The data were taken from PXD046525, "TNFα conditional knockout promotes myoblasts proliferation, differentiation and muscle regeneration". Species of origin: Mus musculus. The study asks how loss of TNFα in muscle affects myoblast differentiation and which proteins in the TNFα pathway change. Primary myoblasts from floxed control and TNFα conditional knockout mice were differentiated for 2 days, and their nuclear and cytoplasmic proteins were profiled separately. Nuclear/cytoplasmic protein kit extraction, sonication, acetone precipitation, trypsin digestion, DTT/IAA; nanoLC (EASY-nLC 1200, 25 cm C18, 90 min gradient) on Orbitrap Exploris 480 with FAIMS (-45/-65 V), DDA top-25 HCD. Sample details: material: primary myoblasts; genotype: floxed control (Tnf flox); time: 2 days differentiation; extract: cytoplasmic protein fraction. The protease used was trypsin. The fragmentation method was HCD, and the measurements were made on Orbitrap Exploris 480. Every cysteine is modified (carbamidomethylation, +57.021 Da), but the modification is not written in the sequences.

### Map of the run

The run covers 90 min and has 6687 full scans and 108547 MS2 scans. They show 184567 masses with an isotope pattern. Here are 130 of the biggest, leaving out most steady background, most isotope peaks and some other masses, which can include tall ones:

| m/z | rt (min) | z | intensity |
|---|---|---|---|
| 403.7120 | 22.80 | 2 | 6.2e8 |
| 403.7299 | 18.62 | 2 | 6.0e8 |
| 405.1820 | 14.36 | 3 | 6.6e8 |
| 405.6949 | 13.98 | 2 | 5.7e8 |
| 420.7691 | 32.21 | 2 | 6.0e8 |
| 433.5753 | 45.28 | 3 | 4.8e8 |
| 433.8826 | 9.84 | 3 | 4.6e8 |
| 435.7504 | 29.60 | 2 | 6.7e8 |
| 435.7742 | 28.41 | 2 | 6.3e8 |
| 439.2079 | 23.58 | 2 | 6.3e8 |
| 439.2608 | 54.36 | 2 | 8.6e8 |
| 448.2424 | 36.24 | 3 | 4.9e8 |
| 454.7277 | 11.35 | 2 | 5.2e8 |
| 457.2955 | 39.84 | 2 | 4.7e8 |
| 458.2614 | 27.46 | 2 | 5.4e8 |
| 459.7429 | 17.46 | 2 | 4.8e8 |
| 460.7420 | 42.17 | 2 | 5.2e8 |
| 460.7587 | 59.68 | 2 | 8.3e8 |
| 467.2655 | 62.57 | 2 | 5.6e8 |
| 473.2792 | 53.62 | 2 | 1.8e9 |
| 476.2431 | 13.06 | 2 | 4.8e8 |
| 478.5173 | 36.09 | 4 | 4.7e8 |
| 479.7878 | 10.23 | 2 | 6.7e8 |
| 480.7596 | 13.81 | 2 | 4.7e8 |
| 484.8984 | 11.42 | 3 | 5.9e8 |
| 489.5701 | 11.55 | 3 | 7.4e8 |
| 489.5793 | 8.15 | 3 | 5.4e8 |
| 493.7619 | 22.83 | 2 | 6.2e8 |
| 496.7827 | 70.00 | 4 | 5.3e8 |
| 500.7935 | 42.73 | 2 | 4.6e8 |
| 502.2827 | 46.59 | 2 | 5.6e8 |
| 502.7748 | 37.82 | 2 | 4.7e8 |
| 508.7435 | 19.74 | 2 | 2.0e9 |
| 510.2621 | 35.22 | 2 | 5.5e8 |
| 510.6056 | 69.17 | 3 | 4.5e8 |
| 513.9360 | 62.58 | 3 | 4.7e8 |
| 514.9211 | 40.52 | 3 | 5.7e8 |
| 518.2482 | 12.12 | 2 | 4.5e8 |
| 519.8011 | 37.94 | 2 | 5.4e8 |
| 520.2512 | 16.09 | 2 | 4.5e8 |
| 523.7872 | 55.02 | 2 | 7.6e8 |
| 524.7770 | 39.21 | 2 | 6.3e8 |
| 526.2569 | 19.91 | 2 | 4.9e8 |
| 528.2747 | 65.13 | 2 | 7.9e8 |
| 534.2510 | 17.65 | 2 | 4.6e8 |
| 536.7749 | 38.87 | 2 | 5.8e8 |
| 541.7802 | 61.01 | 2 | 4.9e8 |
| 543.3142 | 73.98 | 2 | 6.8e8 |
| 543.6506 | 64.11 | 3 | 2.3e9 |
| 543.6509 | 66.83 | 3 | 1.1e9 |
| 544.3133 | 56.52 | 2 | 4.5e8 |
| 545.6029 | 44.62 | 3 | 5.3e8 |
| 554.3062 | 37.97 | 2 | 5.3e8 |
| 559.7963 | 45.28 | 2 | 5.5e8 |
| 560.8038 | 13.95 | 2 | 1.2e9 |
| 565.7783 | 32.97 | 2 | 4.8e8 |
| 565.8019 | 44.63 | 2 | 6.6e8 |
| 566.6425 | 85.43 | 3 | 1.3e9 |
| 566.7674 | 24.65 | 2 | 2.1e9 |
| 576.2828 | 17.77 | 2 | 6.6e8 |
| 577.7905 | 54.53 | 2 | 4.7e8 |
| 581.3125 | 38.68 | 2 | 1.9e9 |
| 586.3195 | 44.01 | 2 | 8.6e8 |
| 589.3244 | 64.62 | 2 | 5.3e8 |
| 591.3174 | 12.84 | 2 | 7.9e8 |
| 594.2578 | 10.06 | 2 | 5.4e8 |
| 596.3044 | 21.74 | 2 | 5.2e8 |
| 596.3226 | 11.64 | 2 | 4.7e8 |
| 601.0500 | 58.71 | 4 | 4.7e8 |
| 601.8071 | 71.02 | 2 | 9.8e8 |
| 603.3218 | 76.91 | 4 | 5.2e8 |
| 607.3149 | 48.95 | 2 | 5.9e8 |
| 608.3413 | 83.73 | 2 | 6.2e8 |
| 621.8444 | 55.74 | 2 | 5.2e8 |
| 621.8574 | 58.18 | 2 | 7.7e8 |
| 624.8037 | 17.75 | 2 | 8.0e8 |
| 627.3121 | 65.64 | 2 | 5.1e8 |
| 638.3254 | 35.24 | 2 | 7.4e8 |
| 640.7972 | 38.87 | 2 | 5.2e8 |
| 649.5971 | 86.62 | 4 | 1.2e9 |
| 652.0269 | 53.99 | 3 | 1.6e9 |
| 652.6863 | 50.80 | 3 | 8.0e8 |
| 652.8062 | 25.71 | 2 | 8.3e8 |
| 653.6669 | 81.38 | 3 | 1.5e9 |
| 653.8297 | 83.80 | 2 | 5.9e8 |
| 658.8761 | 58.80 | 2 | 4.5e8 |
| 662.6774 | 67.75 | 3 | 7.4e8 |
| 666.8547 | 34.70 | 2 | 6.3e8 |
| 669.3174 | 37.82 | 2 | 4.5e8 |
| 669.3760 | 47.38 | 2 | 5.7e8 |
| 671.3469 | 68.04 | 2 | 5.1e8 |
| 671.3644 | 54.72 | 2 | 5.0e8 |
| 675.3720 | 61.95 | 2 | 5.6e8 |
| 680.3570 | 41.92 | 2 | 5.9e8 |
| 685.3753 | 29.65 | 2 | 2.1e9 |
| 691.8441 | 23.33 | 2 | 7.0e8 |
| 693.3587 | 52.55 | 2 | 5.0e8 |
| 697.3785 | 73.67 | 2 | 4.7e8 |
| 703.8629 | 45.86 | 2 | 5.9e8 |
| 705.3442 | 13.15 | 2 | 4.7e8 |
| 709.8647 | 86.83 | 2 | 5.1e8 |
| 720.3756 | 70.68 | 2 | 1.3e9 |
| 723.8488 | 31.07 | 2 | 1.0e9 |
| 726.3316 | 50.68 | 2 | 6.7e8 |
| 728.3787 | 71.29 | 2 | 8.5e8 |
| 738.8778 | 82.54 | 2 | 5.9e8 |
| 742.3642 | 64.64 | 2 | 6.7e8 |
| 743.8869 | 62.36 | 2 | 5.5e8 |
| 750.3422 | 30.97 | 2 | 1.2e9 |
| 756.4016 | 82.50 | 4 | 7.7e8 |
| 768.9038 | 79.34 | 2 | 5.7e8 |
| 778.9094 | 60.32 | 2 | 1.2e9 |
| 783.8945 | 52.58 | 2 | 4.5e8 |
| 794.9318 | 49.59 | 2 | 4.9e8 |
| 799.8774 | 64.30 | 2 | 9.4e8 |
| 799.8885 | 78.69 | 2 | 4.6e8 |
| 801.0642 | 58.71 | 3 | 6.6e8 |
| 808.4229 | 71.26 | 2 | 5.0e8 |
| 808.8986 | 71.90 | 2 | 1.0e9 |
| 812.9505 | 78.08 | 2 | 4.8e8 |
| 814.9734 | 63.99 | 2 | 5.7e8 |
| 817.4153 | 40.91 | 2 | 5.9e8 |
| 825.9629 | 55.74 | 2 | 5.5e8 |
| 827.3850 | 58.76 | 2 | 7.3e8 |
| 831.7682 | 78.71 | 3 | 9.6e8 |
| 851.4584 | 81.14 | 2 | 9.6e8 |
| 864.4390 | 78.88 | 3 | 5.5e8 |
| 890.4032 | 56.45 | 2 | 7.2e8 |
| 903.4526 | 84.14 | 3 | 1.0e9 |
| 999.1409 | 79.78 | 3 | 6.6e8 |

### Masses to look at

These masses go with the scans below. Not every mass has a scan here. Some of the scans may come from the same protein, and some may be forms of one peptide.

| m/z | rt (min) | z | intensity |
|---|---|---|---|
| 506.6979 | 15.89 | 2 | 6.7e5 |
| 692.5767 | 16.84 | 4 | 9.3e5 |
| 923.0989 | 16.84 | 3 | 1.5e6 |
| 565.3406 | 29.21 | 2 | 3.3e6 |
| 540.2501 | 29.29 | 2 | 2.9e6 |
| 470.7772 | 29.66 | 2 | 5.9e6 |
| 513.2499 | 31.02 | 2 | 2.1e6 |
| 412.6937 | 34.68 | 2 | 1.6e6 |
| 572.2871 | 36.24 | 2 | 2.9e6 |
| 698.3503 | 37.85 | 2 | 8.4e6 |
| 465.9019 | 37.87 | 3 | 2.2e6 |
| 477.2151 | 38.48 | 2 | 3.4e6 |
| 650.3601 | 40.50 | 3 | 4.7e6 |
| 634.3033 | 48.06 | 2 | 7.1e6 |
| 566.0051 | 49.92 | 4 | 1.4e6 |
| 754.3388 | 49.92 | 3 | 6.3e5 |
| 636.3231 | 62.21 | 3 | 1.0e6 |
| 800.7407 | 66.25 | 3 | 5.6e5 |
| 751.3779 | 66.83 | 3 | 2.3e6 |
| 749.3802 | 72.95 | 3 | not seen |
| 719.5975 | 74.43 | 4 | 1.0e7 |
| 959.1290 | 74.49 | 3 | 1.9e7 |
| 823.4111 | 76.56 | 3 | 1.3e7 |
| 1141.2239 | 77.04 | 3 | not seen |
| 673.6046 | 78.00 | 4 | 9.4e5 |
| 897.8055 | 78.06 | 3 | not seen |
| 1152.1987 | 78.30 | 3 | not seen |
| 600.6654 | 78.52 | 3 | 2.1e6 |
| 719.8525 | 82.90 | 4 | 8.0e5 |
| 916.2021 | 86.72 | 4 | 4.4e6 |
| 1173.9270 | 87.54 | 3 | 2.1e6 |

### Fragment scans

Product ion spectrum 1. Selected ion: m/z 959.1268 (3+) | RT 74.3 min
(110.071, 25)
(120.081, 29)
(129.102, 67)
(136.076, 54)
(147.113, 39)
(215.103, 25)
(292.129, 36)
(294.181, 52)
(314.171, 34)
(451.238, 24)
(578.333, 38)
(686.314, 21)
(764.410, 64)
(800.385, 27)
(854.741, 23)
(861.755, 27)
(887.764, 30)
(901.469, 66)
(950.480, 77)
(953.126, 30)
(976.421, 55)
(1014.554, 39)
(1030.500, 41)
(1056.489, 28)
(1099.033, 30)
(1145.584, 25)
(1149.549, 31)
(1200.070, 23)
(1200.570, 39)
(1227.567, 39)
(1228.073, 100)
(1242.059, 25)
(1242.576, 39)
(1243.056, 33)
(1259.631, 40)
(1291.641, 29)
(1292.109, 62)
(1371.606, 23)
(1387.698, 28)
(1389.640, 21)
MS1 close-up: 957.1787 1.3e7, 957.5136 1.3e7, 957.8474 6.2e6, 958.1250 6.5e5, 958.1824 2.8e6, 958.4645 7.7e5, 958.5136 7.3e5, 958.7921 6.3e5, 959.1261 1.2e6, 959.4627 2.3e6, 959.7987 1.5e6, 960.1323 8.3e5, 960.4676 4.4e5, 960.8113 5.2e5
Sequence: VDVYTTHCPAGTSVQNMLHWGQVFK
Probability correct: 0.99
Assignments:
147.11: y1
294.18: y2
578.33: y5
764.41: y6
901.47: y7
451.24: y7^2+
1014.55: y8
1145.58: y9
1259.63: y10
1387.70: y11
950.48: y17^2+
1030.50: y18^2+
1099.03: y19^2+
1149.55: y20^2+
1200.07: y21^2+
854.74: y22^3+
887.76: y23^3+
215.10: b2
314.17: b3
976.42: b8
1056.49: b19^2+
1242.06: b22^2+
129.10: y1-H2O
1371.61: b13-H2O
953.13: p-H2O^3+
110.07: Imm-H
120.08: Imm-F
136.08: Imm-Y
1200.57: y21^2+ iso1

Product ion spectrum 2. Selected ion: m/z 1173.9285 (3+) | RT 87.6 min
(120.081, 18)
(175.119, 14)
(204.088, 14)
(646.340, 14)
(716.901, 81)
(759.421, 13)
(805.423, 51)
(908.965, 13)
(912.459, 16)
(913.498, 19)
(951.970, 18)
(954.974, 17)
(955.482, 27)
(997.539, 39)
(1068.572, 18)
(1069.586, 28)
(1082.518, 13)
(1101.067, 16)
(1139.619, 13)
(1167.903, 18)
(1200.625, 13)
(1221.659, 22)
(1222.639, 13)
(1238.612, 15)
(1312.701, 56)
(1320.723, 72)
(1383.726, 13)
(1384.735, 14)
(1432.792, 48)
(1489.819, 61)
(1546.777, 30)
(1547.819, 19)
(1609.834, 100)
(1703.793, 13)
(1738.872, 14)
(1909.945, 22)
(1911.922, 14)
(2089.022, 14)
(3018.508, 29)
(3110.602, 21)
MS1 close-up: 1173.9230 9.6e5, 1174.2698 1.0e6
Sequence: KAEKDELVGVMIFSTMEPEAPDLDLIEIEQK at M+2
Probability correct: 0.90
Assignments:
646.34: y5
759.42: y6
1312.70: y11
1383.73: y12
1609.83: y14
805.42: y14^2+
1738.87: y15
913.50: b8
1069.59: b10
1200.63: b11
1547.82: b14
954.97: b17^2+
120.08: Imm-F
955.48: b17^2+ iso1
1384.74: y12 iso1

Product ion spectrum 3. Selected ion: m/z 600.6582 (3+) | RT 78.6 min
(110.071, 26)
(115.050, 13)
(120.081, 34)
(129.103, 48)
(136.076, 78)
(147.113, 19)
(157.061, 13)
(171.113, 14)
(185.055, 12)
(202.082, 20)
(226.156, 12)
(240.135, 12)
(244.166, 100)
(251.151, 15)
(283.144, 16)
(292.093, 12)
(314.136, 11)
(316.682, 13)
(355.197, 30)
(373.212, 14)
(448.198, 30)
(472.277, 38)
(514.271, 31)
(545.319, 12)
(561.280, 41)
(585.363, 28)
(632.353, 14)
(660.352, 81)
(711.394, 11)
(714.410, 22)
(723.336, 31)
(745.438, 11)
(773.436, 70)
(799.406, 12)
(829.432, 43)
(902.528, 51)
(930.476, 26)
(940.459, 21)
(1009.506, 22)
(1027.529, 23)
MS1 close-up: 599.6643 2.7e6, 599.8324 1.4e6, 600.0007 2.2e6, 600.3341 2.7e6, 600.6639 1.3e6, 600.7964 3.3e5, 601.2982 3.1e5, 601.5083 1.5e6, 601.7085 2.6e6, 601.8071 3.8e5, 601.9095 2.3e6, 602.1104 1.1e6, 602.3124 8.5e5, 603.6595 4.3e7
Sequence: YFHLVLPTDELVEPK
Probability correct: 0.99
Assignments:
147.11: y1
244.17: y2
373.21: y3
472.28: y4
585.36: y5
714.41: y6
829.43: y7
930.48: y8
1027.53: y9
514.27: y9^2+
448.20: b3
561.28: b4
660.35: b5
773.44: b6
129.10: y1-H2O
226.16: y2-H2O
355.20: y3-H2O
283.14: a2
632.35: a5
745.44: a6
251.15: int HL
314.14: int PTD
110.07: Imm-H
120.08: Imm-F
136.08: Imm-Y

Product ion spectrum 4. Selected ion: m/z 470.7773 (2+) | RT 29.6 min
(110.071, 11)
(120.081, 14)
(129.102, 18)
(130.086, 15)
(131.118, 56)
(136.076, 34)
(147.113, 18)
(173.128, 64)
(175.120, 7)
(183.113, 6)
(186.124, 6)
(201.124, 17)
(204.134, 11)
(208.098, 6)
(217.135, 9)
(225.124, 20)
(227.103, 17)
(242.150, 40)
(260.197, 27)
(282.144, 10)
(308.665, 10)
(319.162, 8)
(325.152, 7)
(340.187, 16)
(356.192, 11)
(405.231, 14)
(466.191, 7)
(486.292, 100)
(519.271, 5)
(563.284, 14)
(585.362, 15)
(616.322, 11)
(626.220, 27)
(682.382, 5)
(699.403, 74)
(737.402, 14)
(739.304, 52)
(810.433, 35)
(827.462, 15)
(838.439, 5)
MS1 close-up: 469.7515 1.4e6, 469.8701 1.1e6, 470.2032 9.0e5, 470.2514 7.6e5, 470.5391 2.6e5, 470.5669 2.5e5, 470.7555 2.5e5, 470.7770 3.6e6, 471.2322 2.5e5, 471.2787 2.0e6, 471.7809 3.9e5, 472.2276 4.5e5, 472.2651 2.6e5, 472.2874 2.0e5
Sequence: LQNVPELK
Probability correct: 0.99
Assignments:
147.11: y1
260.20: y2
486.29: y4
585.36: y5
699.40: y6
827.46: y7
242.15: b2
356.19: b3
129.10: y1-H2O
130.09: y1-NH3
682.38: y6-NH3
810.43: y7-NH3
405.23: y7-H2O^2+
225.12: b2-NH3
227.10: int PE
340.19: int PEL

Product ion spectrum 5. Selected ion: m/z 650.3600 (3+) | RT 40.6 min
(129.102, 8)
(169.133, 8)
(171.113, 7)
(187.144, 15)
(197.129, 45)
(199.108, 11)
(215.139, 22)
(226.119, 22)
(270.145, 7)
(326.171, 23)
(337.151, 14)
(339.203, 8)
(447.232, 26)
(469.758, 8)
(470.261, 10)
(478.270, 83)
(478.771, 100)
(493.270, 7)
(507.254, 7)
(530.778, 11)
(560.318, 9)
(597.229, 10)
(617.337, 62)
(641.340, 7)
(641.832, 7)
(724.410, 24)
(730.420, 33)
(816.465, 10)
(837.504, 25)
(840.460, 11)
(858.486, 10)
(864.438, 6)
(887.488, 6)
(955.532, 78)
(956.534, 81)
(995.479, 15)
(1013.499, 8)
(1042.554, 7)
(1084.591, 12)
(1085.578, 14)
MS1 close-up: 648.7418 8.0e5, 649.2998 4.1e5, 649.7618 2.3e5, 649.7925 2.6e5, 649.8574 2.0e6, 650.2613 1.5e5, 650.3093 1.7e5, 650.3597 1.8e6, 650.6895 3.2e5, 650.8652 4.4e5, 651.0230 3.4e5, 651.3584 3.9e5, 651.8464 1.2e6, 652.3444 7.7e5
Sequence: TPAPVQSSSASVLNVNHIK
Probability correct: 0.90
Assignments:
724.41: y6
837.50: y7
840.46: y16^2+
199.11: b2
270.15: b3
1013.50: b11
129.10: y1-H2O
995.48: b11-H2O
171.11: a2
Likely interfering peptide: LTEPQLGLGSQR (2+, m/z 649.86): b2 215.14, y4 447.23, y5 560.32, y6 617.34, y7 730.42, y8 858.49, y9 955.53

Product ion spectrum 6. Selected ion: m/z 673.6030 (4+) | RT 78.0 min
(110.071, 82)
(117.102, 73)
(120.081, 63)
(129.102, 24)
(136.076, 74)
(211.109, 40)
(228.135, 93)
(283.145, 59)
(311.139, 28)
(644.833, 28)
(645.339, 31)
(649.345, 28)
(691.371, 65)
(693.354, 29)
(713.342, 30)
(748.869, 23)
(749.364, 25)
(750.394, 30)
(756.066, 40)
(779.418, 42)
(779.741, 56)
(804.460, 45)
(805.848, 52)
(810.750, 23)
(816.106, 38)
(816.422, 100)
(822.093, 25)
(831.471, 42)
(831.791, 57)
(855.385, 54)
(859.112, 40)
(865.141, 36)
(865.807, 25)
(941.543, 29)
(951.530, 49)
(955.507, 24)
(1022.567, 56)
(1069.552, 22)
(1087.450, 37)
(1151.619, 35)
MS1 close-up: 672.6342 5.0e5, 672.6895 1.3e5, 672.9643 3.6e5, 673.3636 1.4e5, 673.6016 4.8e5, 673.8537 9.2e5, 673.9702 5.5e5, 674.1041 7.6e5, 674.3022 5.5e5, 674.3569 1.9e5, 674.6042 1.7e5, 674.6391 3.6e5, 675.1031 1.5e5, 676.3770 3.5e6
Sequence: VQQAQDLDHIIAAHEAFLNTITSR
Probability correct: 0.90
Assignments:
691.37: y6
804.46: y7
951.53: y8
1022.57: y9
1151.62: y10
644.83: y11^2+
779.42: y21^3+
822.09: y22^3+
228.14: b2
810.75: b22^3+
211.11: b2-NH3
693.35: b13-H2O^2+
110.07: Imm-H
120.08: Imm-F
645.34: y11^2+ iso1

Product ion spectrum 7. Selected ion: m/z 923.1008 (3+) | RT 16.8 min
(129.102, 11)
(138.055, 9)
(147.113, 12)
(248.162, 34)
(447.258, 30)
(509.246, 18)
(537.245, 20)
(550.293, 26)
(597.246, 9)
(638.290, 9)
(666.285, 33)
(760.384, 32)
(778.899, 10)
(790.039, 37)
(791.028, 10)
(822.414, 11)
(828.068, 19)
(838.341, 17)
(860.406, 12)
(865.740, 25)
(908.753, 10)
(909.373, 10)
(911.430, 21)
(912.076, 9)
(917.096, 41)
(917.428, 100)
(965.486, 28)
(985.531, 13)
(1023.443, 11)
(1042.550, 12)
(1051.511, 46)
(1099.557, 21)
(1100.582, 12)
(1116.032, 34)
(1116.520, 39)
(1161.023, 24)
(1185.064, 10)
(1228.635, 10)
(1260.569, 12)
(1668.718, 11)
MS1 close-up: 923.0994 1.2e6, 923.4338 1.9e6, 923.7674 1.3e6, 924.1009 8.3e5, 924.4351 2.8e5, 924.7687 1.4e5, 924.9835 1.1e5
Sequence: GDLNHEGDANTSGTGLEGGPKPTDAQTK
Probability correct: 0.99
Assignments:
147.11: y1
248.16: y2
447.26: y4
760.38: y7
985.53: y9
1042.55: y10
1099.56: y11
550.29: y11^2+
1228.64: y12
778.90: y16^2+
822.41: y17^2+
965.49: y20^2+
1051.51: y22^2+
1116.03: y23^2+
537.25: b5
666.29: b6
838.34: b8
909.37: b9
1668.72: b17
1161.02: b24^2+
1260.57: b26^2+
129.10: y1-H2O
597.25: b12-H2O^2+
509.25: a5
638.29: a6
917.10: p-H2O^3+
917.43: p-NH3^3+

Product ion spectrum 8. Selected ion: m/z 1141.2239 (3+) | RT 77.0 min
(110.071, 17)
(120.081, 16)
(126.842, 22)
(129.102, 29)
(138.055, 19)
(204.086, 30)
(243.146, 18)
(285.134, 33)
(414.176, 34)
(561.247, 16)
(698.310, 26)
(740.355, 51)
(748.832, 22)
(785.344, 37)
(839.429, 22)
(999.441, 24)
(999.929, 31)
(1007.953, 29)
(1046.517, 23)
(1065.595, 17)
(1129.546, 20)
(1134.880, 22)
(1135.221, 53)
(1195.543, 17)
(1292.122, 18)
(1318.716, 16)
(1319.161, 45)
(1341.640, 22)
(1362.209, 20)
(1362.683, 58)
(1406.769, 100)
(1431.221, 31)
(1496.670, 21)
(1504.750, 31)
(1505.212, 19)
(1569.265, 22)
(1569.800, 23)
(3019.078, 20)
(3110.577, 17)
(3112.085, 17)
Sequence: FHEFHSPALEDADFEN(deam)KPMILLVGQYSTGK
Probability correct: 0.85
Other possibilities: something else (confidence 0.15)
Assignments:
740.36: y7
839.43: y8
1065.60: y10
1406.77: y13
1319.16: y24^2+
1362.68: y25^2+
1431.22: y26^2+
1504.75: y27^2+
1569.27: y28^2+
1046.52: y28^3+
285.13: b2
414.18: b3
561.25: b4
698.31: b5
785.34: b6
1195.54: b10
1496.67: b13
748.83: b13^2+
1292.12: b22^2+
1341.64: b23^2+
129.10: y1-H2O
999.44: b17-H2O^2+
999.93: b17-NH3^2+
1135.22: p-H2O^3+
110.07: Imm-H
120.08: Imm-F

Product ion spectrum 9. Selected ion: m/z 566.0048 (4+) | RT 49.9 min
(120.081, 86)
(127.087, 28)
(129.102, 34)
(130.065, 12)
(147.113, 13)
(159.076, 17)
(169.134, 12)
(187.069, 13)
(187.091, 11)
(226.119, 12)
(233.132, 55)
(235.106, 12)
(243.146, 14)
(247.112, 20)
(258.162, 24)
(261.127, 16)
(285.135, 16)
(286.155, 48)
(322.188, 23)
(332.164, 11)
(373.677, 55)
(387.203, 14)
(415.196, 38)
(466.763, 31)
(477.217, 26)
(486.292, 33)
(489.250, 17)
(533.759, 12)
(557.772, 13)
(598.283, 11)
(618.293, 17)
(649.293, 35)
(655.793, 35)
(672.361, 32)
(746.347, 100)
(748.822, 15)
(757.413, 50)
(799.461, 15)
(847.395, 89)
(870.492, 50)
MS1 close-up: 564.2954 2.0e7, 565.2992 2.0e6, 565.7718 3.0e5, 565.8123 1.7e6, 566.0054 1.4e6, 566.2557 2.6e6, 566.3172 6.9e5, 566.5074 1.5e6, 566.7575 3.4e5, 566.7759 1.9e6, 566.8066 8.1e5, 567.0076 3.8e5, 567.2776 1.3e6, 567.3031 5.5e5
Sequence: FHEFHSPALEDADFENKPM
Probability correct: 0.99
Assignments:
247.11: y2
489.25: y4
618.29: y5
285.14: b2
477.22: b8^2+
533.76: b9^2+
598.28: b10^2+
655.79: b11^2+
748.82: b13^2+
120.08: Imm-F

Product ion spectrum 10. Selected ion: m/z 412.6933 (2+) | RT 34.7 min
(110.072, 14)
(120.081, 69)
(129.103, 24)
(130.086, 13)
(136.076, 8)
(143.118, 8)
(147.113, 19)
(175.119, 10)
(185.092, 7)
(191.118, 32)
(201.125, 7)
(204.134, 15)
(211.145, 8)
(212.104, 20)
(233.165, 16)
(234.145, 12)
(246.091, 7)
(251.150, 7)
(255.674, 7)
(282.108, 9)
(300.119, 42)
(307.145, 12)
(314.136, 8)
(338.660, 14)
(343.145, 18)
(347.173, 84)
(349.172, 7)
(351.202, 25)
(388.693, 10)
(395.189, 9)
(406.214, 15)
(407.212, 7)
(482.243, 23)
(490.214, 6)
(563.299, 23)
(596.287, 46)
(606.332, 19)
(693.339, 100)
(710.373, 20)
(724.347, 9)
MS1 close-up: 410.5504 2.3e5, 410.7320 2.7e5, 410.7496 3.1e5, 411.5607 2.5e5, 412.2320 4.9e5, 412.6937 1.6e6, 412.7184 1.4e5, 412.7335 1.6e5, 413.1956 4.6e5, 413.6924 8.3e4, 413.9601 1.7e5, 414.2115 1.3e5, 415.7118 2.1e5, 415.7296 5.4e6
Sequence: MPNMFGK
Probability correct: 0.99
Assignments:
147.11: y1
204.13: y2
351.20: y3
482.24: y4
596.29: y5
693.34: y6
347.17: y6^2+
343.15: b3
129.10: y1-H2O
130.09: y1-NH3
338.66: y6-NH3^2+
212.10: int PN
246.09: int NM
490.21: int PNMF
120.08: Imm-F

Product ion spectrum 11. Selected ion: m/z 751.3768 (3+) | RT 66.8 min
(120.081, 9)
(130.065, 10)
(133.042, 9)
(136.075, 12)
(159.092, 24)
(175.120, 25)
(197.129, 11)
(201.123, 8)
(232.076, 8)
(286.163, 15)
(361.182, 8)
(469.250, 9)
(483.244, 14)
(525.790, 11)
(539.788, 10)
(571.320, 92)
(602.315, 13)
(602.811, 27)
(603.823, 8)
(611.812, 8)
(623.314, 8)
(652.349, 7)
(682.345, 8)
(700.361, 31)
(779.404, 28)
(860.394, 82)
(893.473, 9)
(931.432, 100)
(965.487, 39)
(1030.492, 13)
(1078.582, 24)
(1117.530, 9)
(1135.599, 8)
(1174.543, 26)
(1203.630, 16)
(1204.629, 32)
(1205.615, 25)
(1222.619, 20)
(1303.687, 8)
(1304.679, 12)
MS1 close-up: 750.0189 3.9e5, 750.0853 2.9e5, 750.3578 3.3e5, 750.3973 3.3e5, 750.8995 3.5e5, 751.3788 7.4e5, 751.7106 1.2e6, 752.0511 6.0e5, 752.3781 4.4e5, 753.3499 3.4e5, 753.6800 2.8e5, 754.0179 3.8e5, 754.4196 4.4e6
Sequence: LSDVAHGVWIGSVACEPLADR
Probability correct: 0.99
Assignments:
175.12: y1
361.18: y3
571.32: y5
286.16: y5^2+
700.36: y6
860.39: y7
931.43: y8
1030.49: y9
1117.53: y10
1174.54: y11
201.12: b2
623.31: b6
779.40: b8
965.49: b9
483.24: b9^2+
539.79: b10^2+
1135.60: b11
1222.62: b12
611.81: b12^2+
682.35: y6-H2O
602.81: b12-H2O^2+
1303.69: b13-H2O
652.35: b13-H2O^2+
232.08: int AC
133.04: Imm-C(cam)
159.09: Imm-W
1304.68: b13-H2O iso1

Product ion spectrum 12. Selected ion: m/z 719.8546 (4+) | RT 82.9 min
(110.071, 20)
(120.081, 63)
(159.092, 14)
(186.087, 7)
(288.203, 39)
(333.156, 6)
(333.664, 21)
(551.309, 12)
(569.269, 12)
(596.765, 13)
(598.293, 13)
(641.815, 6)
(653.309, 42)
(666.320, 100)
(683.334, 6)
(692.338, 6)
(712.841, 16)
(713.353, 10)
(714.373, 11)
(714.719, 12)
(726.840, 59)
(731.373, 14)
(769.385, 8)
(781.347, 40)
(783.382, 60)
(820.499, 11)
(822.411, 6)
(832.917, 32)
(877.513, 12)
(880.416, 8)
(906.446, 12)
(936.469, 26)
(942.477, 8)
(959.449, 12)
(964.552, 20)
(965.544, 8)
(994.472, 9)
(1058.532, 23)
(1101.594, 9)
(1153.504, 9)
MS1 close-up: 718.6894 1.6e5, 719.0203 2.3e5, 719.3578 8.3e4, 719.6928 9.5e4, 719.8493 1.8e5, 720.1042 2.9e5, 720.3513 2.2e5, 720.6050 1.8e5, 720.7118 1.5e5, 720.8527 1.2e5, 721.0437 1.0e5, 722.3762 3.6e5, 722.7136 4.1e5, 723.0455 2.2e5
Sequence: MWISHAEHAELFLVFANVDPSSGYR
Probability correct: 0.90
Assignments:
569.27: y5
666.32: y6
333.66: y6^2+
781.35: y7
880.42: y8
596.77: b10^2+
653.31: b11^2+
726.84: b12^2+
783.38: b13^2+
832.92: b14^2+
906.45: b15^2+
186.09: int AN
333.16: int FAN
110.07: Imm-H
120.08: Imm-F
159.09: Imm-W

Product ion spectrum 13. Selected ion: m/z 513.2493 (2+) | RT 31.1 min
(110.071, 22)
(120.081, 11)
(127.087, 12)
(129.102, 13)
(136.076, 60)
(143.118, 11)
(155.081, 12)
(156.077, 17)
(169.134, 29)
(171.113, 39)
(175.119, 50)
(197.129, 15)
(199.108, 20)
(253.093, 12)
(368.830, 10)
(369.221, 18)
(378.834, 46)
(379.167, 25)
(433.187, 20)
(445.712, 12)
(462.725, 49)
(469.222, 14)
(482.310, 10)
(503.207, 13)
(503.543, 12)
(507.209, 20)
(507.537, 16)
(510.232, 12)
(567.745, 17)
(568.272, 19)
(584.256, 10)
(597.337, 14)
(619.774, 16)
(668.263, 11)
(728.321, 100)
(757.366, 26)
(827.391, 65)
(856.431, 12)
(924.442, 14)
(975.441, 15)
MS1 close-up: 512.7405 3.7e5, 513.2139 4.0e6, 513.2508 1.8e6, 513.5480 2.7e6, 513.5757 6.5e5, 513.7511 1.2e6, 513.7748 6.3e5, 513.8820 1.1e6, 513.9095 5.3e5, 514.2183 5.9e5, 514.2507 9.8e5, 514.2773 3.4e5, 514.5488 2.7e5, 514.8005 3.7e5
Sequence: TPVCVYMR
Probability correct: 0.99
Assignments:
175.12: y1
469.22: y3
728.32: y5
827.39: y6
924.44: y7
462.73: y7^2+
199.11: b2
171.11: a2
169.13: int PV-CO
197.13: int PV
136.08: Imm-Y

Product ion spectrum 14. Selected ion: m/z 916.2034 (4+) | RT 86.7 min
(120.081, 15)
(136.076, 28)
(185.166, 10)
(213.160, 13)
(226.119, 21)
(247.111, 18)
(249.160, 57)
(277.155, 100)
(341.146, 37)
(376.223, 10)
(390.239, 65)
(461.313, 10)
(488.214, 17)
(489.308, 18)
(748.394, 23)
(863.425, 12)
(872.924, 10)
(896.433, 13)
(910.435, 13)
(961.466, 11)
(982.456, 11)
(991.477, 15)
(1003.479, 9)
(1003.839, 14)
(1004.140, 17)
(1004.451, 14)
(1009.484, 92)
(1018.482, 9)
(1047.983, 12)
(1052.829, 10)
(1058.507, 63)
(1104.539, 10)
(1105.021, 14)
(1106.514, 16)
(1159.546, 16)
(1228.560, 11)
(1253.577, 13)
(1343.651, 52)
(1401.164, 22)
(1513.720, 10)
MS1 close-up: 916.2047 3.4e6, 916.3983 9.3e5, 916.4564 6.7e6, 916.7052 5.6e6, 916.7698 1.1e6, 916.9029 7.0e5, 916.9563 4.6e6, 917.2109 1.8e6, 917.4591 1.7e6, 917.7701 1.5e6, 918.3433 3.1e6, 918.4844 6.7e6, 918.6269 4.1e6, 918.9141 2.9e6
Sequence: LYLVFPQDPSALSDSFHHLQLFDQDSSNVVSR
Probability correct: 0.90
Assignments:
748.39: y7
863.43: y8
991.48: y9
1106.51: y10
1253.58: y11
1058.51: y18^2+
1159.55: y20^2+
1343.65: y24^2+
1401.16: y25^2+
1513.72: y27^2+
1009.48: y27^3+
277.16: b2
390.24: b3
489.31: b4
249.16: a2
461.31: a4
185.17: int LV-CO
213.16: int LV
226.12: int PQ
341.15: int PQD
376.22: int YLV
488.21: int FPQD
120.08: Imm-F
136.08: Imm-Y

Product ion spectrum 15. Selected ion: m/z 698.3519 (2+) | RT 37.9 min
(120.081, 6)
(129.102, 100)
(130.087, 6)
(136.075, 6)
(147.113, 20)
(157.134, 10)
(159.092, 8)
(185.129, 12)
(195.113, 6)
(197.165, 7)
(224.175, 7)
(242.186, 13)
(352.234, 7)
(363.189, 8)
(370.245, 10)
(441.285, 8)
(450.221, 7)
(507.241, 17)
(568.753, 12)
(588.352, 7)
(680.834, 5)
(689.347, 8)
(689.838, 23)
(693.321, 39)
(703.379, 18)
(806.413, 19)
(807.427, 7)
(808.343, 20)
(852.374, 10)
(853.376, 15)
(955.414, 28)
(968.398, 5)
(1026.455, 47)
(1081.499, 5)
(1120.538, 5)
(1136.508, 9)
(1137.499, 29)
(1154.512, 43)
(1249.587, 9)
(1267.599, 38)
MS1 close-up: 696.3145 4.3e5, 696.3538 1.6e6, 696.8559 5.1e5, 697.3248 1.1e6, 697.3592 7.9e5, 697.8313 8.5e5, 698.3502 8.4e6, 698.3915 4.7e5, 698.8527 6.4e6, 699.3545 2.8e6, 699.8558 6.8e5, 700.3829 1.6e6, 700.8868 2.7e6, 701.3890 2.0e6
Sequence: KLQAFDWGSSEK
Probability correct: 0.99
Assignments:
147.11: y1
363.19: y3
450.22: y4
507.24: y5
693.32: y6
808.34: y7
955.41: y8
1026.46: y9
1154.51: y10
1267.60: y11
242.19: b2
370.25: b3
441.29: b4
588.35: b5
703.38: b6
1120.54: b10
1249.59: b11
129.10: y1-H2O
130.09: y1-NH3
1136.51: y10-H2O
1137.50: y10-NH3
568.75: y10-H2O^2+
224.18: b2-H2O
352.23: b3-H2O
689.35: p-H2O^2+
689.84: p-NH3^2+
120.08: Imm-F
159.09: Imm-W

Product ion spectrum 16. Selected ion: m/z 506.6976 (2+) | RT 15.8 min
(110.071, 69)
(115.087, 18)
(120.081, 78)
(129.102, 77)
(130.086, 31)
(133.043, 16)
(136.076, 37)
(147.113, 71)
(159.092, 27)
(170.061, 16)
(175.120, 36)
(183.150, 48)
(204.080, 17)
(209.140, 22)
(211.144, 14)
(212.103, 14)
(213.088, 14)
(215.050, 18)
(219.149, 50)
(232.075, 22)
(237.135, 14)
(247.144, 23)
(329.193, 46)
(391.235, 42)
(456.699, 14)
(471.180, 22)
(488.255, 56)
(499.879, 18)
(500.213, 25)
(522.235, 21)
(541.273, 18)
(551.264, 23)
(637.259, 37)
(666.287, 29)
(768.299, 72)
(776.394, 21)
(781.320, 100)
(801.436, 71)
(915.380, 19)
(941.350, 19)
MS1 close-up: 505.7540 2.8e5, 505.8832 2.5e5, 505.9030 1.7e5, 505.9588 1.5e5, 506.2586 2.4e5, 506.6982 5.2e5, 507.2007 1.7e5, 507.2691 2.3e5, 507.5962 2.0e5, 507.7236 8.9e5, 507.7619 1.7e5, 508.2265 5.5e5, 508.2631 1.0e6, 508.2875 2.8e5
Sequence: ACDDCPFK
Probability correct: 0.99
Assignments:
147.11: y1
391.24: y3
551.26: y4
666.29: y5
781.32: y6
941.35: y7
471.18: y7^2+
232.08: b2
129.10: y1-H2O
130.09: y1-NH3
204.08: a2
120.08: Imm-F
133.04: Imm-C(cam)

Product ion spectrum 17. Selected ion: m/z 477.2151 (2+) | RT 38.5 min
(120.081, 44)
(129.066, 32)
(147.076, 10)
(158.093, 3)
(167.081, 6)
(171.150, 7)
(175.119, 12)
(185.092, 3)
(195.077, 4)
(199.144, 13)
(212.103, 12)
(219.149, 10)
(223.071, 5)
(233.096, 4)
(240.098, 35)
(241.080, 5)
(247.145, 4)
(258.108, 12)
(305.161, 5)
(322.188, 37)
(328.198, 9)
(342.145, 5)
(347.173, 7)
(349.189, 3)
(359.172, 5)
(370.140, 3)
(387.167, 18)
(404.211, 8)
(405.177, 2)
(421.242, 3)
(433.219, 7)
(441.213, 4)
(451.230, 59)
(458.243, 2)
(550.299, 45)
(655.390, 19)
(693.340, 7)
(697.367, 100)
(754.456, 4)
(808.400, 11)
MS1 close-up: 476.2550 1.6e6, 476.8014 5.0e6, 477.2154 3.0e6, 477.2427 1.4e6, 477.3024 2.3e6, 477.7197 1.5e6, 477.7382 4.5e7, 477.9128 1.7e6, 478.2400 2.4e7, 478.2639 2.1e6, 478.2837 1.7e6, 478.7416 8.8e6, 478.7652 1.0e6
Sequence: EMPNMFGK
Probability correct: 0.60
Other possibilities: something else (confidence 0.40)
Assignments:
693.34: y6
347.17: y6^2+
233.10: a2
120.08: Imm-F
Likely interfering peptide: EQFVEFR (2+, m/z 477.74): y1 175.12, b2 258.11, y2 322.19, b3 405.18, y3 451.23, y4 550.30, y5 697.37

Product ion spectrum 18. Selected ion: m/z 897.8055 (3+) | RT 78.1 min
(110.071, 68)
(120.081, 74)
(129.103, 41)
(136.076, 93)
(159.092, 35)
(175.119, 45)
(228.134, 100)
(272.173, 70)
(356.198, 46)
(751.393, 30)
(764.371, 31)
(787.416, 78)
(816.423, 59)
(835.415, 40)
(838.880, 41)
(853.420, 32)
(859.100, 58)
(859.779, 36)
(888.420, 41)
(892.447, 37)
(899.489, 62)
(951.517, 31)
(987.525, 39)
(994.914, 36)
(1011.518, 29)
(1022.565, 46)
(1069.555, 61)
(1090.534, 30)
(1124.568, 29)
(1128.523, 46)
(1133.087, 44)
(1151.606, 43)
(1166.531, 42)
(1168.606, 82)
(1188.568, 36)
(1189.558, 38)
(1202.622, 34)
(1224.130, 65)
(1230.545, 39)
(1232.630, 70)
The same neutral mass as scan 6, in a different charge state and at about the same time. Shared peaks include scan 6's b2, y9 and y10.
Sequence: VQQAQDLDHIIAAHEAFLNTITSR
Probability correct: 0.90
Assignments:
175.12: y1
1022.57: y9
1151.61: y10
1133.09: y20^2+
1168.61: y21^2+
1232.63: y22^2+
228.13: b2
835.42: b15^2+
1124.57: y20-NH3^2+
1224.13: y22-NH3^2+
110.07: Imm-H
120.08: Imm-F

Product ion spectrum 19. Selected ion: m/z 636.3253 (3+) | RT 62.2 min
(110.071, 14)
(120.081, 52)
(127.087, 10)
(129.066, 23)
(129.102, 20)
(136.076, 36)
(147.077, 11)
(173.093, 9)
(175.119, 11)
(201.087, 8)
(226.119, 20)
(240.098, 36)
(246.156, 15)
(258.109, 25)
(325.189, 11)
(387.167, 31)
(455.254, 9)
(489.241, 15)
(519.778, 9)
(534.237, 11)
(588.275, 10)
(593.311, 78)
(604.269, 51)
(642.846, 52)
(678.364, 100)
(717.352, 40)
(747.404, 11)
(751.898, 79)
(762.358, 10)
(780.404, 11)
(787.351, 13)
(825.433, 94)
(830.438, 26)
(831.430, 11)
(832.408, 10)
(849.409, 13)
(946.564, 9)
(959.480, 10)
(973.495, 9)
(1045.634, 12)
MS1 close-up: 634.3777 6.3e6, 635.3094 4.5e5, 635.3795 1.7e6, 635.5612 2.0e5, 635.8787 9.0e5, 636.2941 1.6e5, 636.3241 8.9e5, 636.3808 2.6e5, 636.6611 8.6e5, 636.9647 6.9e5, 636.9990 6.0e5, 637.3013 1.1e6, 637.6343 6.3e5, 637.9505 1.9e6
Sequence: EQFFAVFERPQGAPGAR
Probability correct: 0.99
Assignments:
175.12: y1
246.16: y2
455.25: y9^2+
519.78: y10^2+
593.31: y11^2+
642.85: y12^2+
678.36: y13^2+
751.90: y14^2+
825.43: y15^2+
258.11: b2
240.10: b2-H2O
387.17: b3-H2O
534.24: b4-H2O
129.07: int GA
226.12: int PQ
120.08: Imm-F
Likely interfering peptide: AEDGSVIDYELIDQDAR (3+, m/z 636.97): b2 201.09, y4 489.24, y5 604.27, y6 717.35, b8 787.35, y7 830.44, y8 959.48

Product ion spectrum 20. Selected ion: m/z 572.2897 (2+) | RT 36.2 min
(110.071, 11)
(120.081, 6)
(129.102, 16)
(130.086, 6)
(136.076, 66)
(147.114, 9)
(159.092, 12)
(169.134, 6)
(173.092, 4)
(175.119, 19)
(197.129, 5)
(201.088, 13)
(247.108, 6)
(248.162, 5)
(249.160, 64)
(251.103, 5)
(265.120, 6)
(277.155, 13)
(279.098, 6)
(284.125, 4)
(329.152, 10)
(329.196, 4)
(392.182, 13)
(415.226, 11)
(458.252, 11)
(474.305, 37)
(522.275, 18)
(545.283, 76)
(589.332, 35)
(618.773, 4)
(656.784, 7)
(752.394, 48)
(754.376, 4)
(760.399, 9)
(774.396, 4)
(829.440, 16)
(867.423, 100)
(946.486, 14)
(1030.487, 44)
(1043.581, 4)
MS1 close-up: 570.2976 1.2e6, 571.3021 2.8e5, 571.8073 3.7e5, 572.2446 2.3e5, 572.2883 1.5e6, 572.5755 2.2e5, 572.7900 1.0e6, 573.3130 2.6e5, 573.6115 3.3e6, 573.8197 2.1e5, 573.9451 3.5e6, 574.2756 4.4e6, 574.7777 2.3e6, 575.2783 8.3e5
Sequence: IYDYN(deam)SVIR
Probability correct: 0.99
Assignments:
175.12: y1
474.31: y4
589.33: y5
752.39: y6
867.42: y7
1030.49: y8
277.16: b2
392.18: b3
249.16: a2
251.10: int YD-CO
279.10: int YD
136.08: Imm-Y

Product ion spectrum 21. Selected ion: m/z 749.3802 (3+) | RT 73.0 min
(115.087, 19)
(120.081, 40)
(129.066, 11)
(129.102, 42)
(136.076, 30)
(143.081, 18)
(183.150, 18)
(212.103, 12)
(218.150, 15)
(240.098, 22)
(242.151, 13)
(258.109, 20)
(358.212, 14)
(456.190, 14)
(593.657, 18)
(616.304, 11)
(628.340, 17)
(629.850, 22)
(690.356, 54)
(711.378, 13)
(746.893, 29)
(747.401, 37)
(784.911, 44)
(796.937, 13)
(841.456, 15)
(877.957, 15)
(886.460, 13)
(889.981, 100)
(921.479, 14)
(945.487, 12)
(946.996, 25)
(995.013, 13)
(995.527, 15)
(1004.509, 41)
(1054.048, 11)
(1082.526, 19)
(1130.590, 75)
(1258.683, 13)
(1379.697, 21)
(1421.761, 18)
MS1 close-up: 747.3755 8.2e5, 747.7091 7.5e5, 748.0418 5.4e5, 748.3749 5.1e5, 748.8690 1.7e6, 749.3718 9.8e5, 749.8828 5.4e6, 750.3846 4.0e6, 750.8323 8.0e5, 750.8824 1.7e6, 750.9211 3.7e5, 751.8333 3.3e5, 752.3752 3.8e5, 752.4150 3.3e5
Sequence: EQFSYVLPTVHSLEPSMGPK
Probability correct: 0.90
Assignments:
616.30: y6
945.49: y9
1082.53: y10
1379.70: y13
690.36: y13^2+
746.89: y14^2+
877.96: y16^2+
921.48: y17^2+
995.01: y18^2+
258.11: b2
129.10: y1-H2O
240.10: b2-H2O
120.08: Imm-F
136.08: Imm-Y
747.40: y14^2+ iso1

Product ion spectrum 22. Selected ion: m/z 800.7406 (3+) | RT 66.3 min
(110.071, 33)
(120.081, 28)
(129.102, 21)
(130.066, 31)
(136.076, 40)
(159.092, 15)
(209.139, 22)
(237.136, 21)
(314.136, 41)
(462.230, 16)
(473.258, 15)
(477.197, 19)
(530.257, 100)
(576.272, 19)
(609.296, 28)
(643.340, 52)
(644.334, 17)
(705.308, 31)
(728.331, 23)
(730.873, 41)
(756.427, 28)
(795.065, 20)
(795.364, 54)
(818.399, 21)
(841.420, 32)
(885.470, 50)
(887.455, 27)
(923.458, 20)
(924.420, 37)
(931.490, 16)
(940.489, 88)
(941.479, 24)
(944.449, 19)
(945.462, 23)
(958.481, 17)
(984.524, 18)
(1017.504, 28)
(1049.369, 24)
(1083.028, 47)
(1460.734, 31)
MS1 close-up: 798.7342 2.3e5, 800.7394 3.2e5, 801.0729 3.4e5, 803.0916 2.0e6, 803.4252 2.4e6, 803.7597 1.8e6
Sequence: NNKGEQGLVPTDYVEILPNDGK
Probability correct: 0.90
Assignments:
530.26: y5
643.34: y6
756.43: y7
885.47: y8
984.52: y9
1460.73: y13
730.87: y13^2+
728.33: b7
841.42: b8
940.49: b9
129.10: y1-H2O
923.46: b9-NH3
462.23: b9-NH3^2+
795.07: p-NH3^3+
314.14: int PTD
477.20: int PTDY
705.31: int PTDYVE
136.08: Imm-Y

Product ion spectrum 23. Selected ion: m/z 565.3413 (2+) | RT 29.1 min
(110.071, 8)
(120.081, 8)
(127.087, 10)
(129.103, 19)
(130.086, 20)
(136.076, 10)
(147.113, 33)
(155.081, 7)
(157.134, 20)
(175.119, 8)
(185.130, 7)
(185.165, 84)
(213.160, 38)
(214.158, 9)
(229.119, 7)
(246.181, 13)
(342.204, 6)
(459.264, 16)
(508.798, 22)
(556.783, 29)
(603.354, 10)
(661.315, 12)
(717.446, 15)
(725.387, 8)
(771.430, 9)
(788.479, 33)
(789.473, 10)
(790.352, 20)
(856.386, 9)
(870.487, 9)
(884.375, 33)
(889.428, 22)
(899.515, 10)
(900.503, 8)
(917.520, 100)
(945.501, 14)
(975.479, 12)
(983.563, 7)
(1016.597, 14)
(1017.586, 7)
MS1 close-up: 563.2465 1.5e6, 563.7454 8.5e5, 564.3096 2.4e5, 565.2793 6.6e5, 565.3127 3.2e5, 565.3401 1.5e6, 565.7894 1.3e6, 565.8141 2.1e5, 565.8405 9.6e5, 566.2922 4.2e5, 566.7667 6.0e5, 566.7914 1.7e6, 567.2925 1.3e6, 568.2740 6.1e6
Sequence: LVEAGRPFIK
Probability correct: 0.99
Assignments:
147.11: y1
717.45: y6
788.48: y7
917.52: y8
459.26: y8^2+
1016.60: y9
508.80: y9^2+
213.16: b2
342.20: b3
870.49: b8
983.56: b9
129.10: y1-H2O
130.09: y1-NH3
899.52: y8-H2O
900.50: y8-NH3
185.17: a2
229.12: int VE
120.08: Imm-F

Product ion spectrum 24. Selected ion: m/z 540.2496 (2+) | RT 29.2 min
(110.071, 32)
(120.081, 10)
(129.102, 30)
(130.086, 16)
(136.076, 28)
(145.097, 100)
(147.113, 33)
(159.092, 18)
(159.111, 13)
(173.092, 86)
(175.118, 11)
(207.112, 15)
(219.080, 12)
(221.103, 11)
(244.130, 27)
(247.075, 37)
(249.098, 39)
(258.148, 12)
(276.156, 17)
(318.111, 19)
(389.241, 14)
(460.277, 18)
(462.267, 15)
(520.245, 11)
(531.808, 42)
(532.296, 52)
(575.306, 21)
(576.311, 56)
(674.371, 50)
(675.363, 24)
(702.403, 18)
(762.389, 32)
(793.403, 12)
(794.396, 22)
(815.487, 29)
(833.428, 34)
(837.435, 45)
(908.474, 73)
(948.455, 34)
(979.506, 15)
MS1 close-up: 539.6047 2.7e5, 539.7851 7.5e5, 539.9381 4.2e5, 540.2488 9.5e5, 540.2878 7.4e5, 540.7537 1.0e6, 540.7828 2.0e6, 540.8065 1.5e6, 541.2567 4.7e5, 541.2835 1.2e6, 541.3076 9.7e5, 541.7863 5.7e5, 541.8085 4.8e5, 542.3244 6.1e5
Sequence: MDAWNTVSR
Probability correct: 0.99
Assignments:
175.12: y1
462.27: y4
576.31: y5
762.39: y6
833.43: y7
948.46: y8
247.08: b2
318.11: b3
219.08: a2
159.09: Imm-W

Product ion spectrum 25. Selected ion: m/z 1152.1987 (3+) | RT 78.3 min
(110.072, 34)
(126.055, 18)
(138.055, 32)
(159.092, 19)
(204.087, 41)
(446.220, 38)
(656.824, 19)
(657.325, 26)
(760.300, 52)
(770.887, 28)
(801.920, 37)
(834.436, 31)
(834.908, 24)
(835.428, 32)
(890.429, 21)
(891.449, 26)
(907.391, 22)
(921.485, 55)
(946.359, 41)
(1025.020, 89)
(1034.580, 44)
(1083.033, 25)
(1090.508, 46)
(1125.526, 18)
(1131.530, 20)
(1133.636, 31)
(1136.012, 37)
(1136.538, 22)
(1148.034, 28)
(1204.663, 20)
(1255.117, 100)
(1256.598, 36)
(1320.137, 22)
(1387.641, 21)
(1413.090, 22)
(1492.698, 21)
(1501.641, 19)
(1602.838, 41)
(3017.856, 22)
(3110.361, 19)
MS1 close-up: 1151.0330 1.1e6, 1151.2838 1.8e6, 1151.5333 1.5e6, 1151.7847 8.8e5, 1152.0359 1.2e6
Sequence: GEPSTSEEEPTFDPGYEPDWAVISTVRPQPH
Probability correct: 0.60
Other possibilities: something else (confidence 0.40)
Assignments:
921.49: y8
1034.58: y9
1133.64: y10
1204.66: y11
1602.84: y14
801.92: y14^2+
1025.02: y18^2+
1255.12: y22^2+
946.36: b9
110.07: Imm-H
159.09: Imm-W

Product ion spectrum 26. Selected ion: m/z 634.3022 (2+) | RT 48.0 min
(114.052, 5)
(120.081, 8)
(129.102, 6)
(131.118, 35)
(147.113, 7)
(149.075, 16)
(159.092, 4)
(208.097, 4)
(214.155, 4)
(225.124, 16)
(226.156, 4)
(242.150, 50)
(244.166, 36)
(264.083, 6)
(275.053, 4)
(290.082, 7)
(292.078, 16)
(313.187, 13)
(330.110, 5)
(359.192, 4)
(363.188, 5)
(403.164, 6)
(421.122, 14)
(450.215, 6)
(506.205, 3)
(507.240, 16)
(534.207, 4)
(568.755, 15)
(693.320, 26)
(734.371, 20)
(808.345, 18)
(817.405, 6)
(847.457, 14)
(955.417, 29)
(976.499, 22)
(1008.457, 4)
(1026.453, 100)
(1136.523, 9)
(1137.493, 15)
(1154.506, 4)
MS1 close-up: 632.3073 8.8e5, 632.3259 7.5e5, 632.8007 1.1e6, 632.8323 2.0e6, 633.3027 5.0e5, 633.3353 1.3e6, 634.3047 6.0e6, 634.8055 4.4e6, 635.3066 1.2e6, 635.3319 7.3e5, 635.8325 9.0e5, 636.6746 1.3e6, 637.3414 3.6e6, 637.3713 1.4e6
Relative to scan 15, the neutral mass is about 128.10 Da lighter. The peaks in common include scan 15's y3, y4, y5, y6, y7, y8, y9 and y10. Shifted by that mass: that scan's b3 to 242.15 (b2 here), b4 to 313.19 (b3 here).
Sequence: LQAFDWGSSEK
Probability correct: 0.99
Assignments:
147.11: y1
363.19: y3
450.22: y4
507.24: y5
693.32: y6
808.35: y7
955.42: y8
1026.45: y9
1154.51: y10
242.15: b2
313.19: b3
129.10: y1-H2O
1137.49: y10-NH3
568.76: y10-H2O^2+
225.12: b2-NH3
214.16: a2
506.21: int FDWG
120.08: Imm-F
159.09: Imm-W
Likely interfering peptide: MCEIVFEDPK (2+, m/z 634.29): y2 244.17, b2 292.08, y3 359.19, b3 421.12, b4 534.21, y6 734.37, y7 847.46, y8 976.50, y9 1136.52

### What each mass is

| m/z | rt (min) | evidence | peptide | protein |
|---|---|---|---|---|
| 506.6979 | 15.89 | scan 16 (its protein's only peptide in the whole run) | ACDDCPFK | Itgb4 (rests on one peptide) |
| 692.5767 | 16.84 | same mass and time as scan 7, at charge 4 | GDLNHEGDANTSGTGLEGGPKPTDAQTK | Aspscr1 |
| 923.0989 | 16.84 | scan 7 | GDLNHEGDANTSGTGLEGGPKPTDAQTK | Aspscr1 |
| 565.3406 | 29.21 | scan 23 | LVEAGRPFIK | Acadsb |
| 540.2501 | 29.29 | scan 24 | MDAWNTVSR | Timm13 |
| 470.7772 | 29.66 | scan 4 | LQNVPELK | Tbc1d17 |
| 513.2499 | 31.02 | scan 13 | TPVCVYMR | Aspscr1 |
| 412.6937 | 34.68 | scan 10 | MPNMFGK | Ehd4 |
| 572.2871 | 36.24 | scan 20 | IYDYN(deam)SVIR | Snx9 |
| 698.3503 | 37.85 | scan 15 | KLQAFDWGSSEK | Lipa |
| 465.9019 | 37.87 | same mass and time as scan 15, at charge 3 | KLQAFDWGSSEK | Lipa |
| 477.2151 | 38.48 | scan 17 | EMPNMFGK (uncertain) | Ehd4, if the peptide is right |
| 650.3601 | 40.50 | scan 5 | TPAPVQSSSASVLNVNHIK | Ankrd17 |
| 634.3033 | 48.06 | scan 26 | LQAFDWGSSEK | Lipa |
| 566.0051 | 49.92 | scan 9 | FHEFHSPALEDADFENKPM | Ehd4 |
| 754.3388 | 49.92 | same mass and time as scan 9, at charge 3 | FHEFHSPALEDADFENKPM | Ehd4 |
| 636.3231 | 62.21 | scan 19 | EQFFAVFERPQGAPGAR | Plxnd1 |
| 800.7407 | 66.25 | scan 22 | NNKGEQGLVPTDYVEILPNDGK | Snx9 |
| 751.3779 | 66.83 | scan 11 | LSDVAHGVWIGSVACEPLADR | Plxnd1 |
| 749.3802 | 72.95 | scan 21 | EQFSYVLPTVHSLEPSMGPK | Plxnd1 |
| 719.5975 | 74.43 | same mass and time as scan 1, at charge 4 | VDVYTTHCPAGTSVQNMLHWGQVFK | Lipa |
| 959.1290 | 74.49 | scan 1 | VDVYTTHCPAGTSVQNMLHWGQVFK | Lipa |
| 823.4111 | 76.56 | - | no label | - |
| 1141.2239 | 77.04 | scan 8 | FHEFHSPALEDADFEN(deam)KPMILLVGQYSTGK | Ehd4 |
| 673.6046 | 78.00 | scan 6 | VQQAQDLDHIIAAHEAFLNTITSR | Tubgcp3 |
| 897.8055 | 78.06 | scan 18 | VQQAQDLDHIIAAHEAFLNTITSR | Tubgcp3 |
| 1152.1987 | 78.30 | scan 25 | GEPSTSEEEPTFDPGYEPDWAVISTVRPQPH (uncertain) | Tbc1d17, if the peptide is right |
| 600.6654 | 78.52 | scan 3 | YFHLVLPTDELVEPK | Plxnd1 |
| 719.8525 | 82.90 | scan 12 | MWISHAEHAELFLVFANVDPSSGYR | Acadsb |
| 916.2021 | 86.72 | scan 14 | LYLVFPQDPSALSDSFHHLQLFDQDSSNVVSR | Tbc1d17 |
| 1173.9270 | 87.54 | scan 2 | KAEKDELVGVMIFSTMEPEAPDLDLIEIEQK at M+2 | Snx9 |

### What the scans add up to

- Scans 1, 15 and 26: 3 peptides of Lysosomal acid lipase/cholesteryl ester hydrolase (Lipa, Q9Z0M5). These scans cover residues 275-299 and 302-313 of its 397 residues.
- Scans 2, 20 and 22: 3 peptides of Sorting nexin-9 (Snx9, Q91VH2). These scans cover residues 44-65, 368-398 and 560-568 of its 595 residues.
- Scans 3, 11, 19 and 21: 4 peptides of Plexin-D1 (Plxnd1, Q3UH93). These scans cover residues 368-384, 922-942, 976-995 and 1673-1687 of its 1925 residues.
- Scans 4 and 14: 2 peptides of TBC1 domain family member 17 (Tbc1d17, Q8BYH7). These scans cover residues 182-213 and 296-303 of its 645 residues. Scan 25 may belong here too.
- Scans 7 and 13: 2 peptides of Tether containing UBX domain for GLUT4 (Aspscr1, Q8VBT9). These scans cover residues 135-142 and 219-246 of its 550 residues.
- Scans 8, 9 and 10: 3 peptides of EH domain-containing protein 4 (Ehd4, Q9EQP2). These scans cover residues 45-74 and 321-327 of its 541 residues. Scan 17 may belong here too.
- Scans 12 and 23: 2 peptides of Short/branched chain specific acyl-CoA dehydrogenase, mitochondrial (Acadsb, Q9DBL1). These scans cover residues 206-230 and 356-365 of its 432 residues.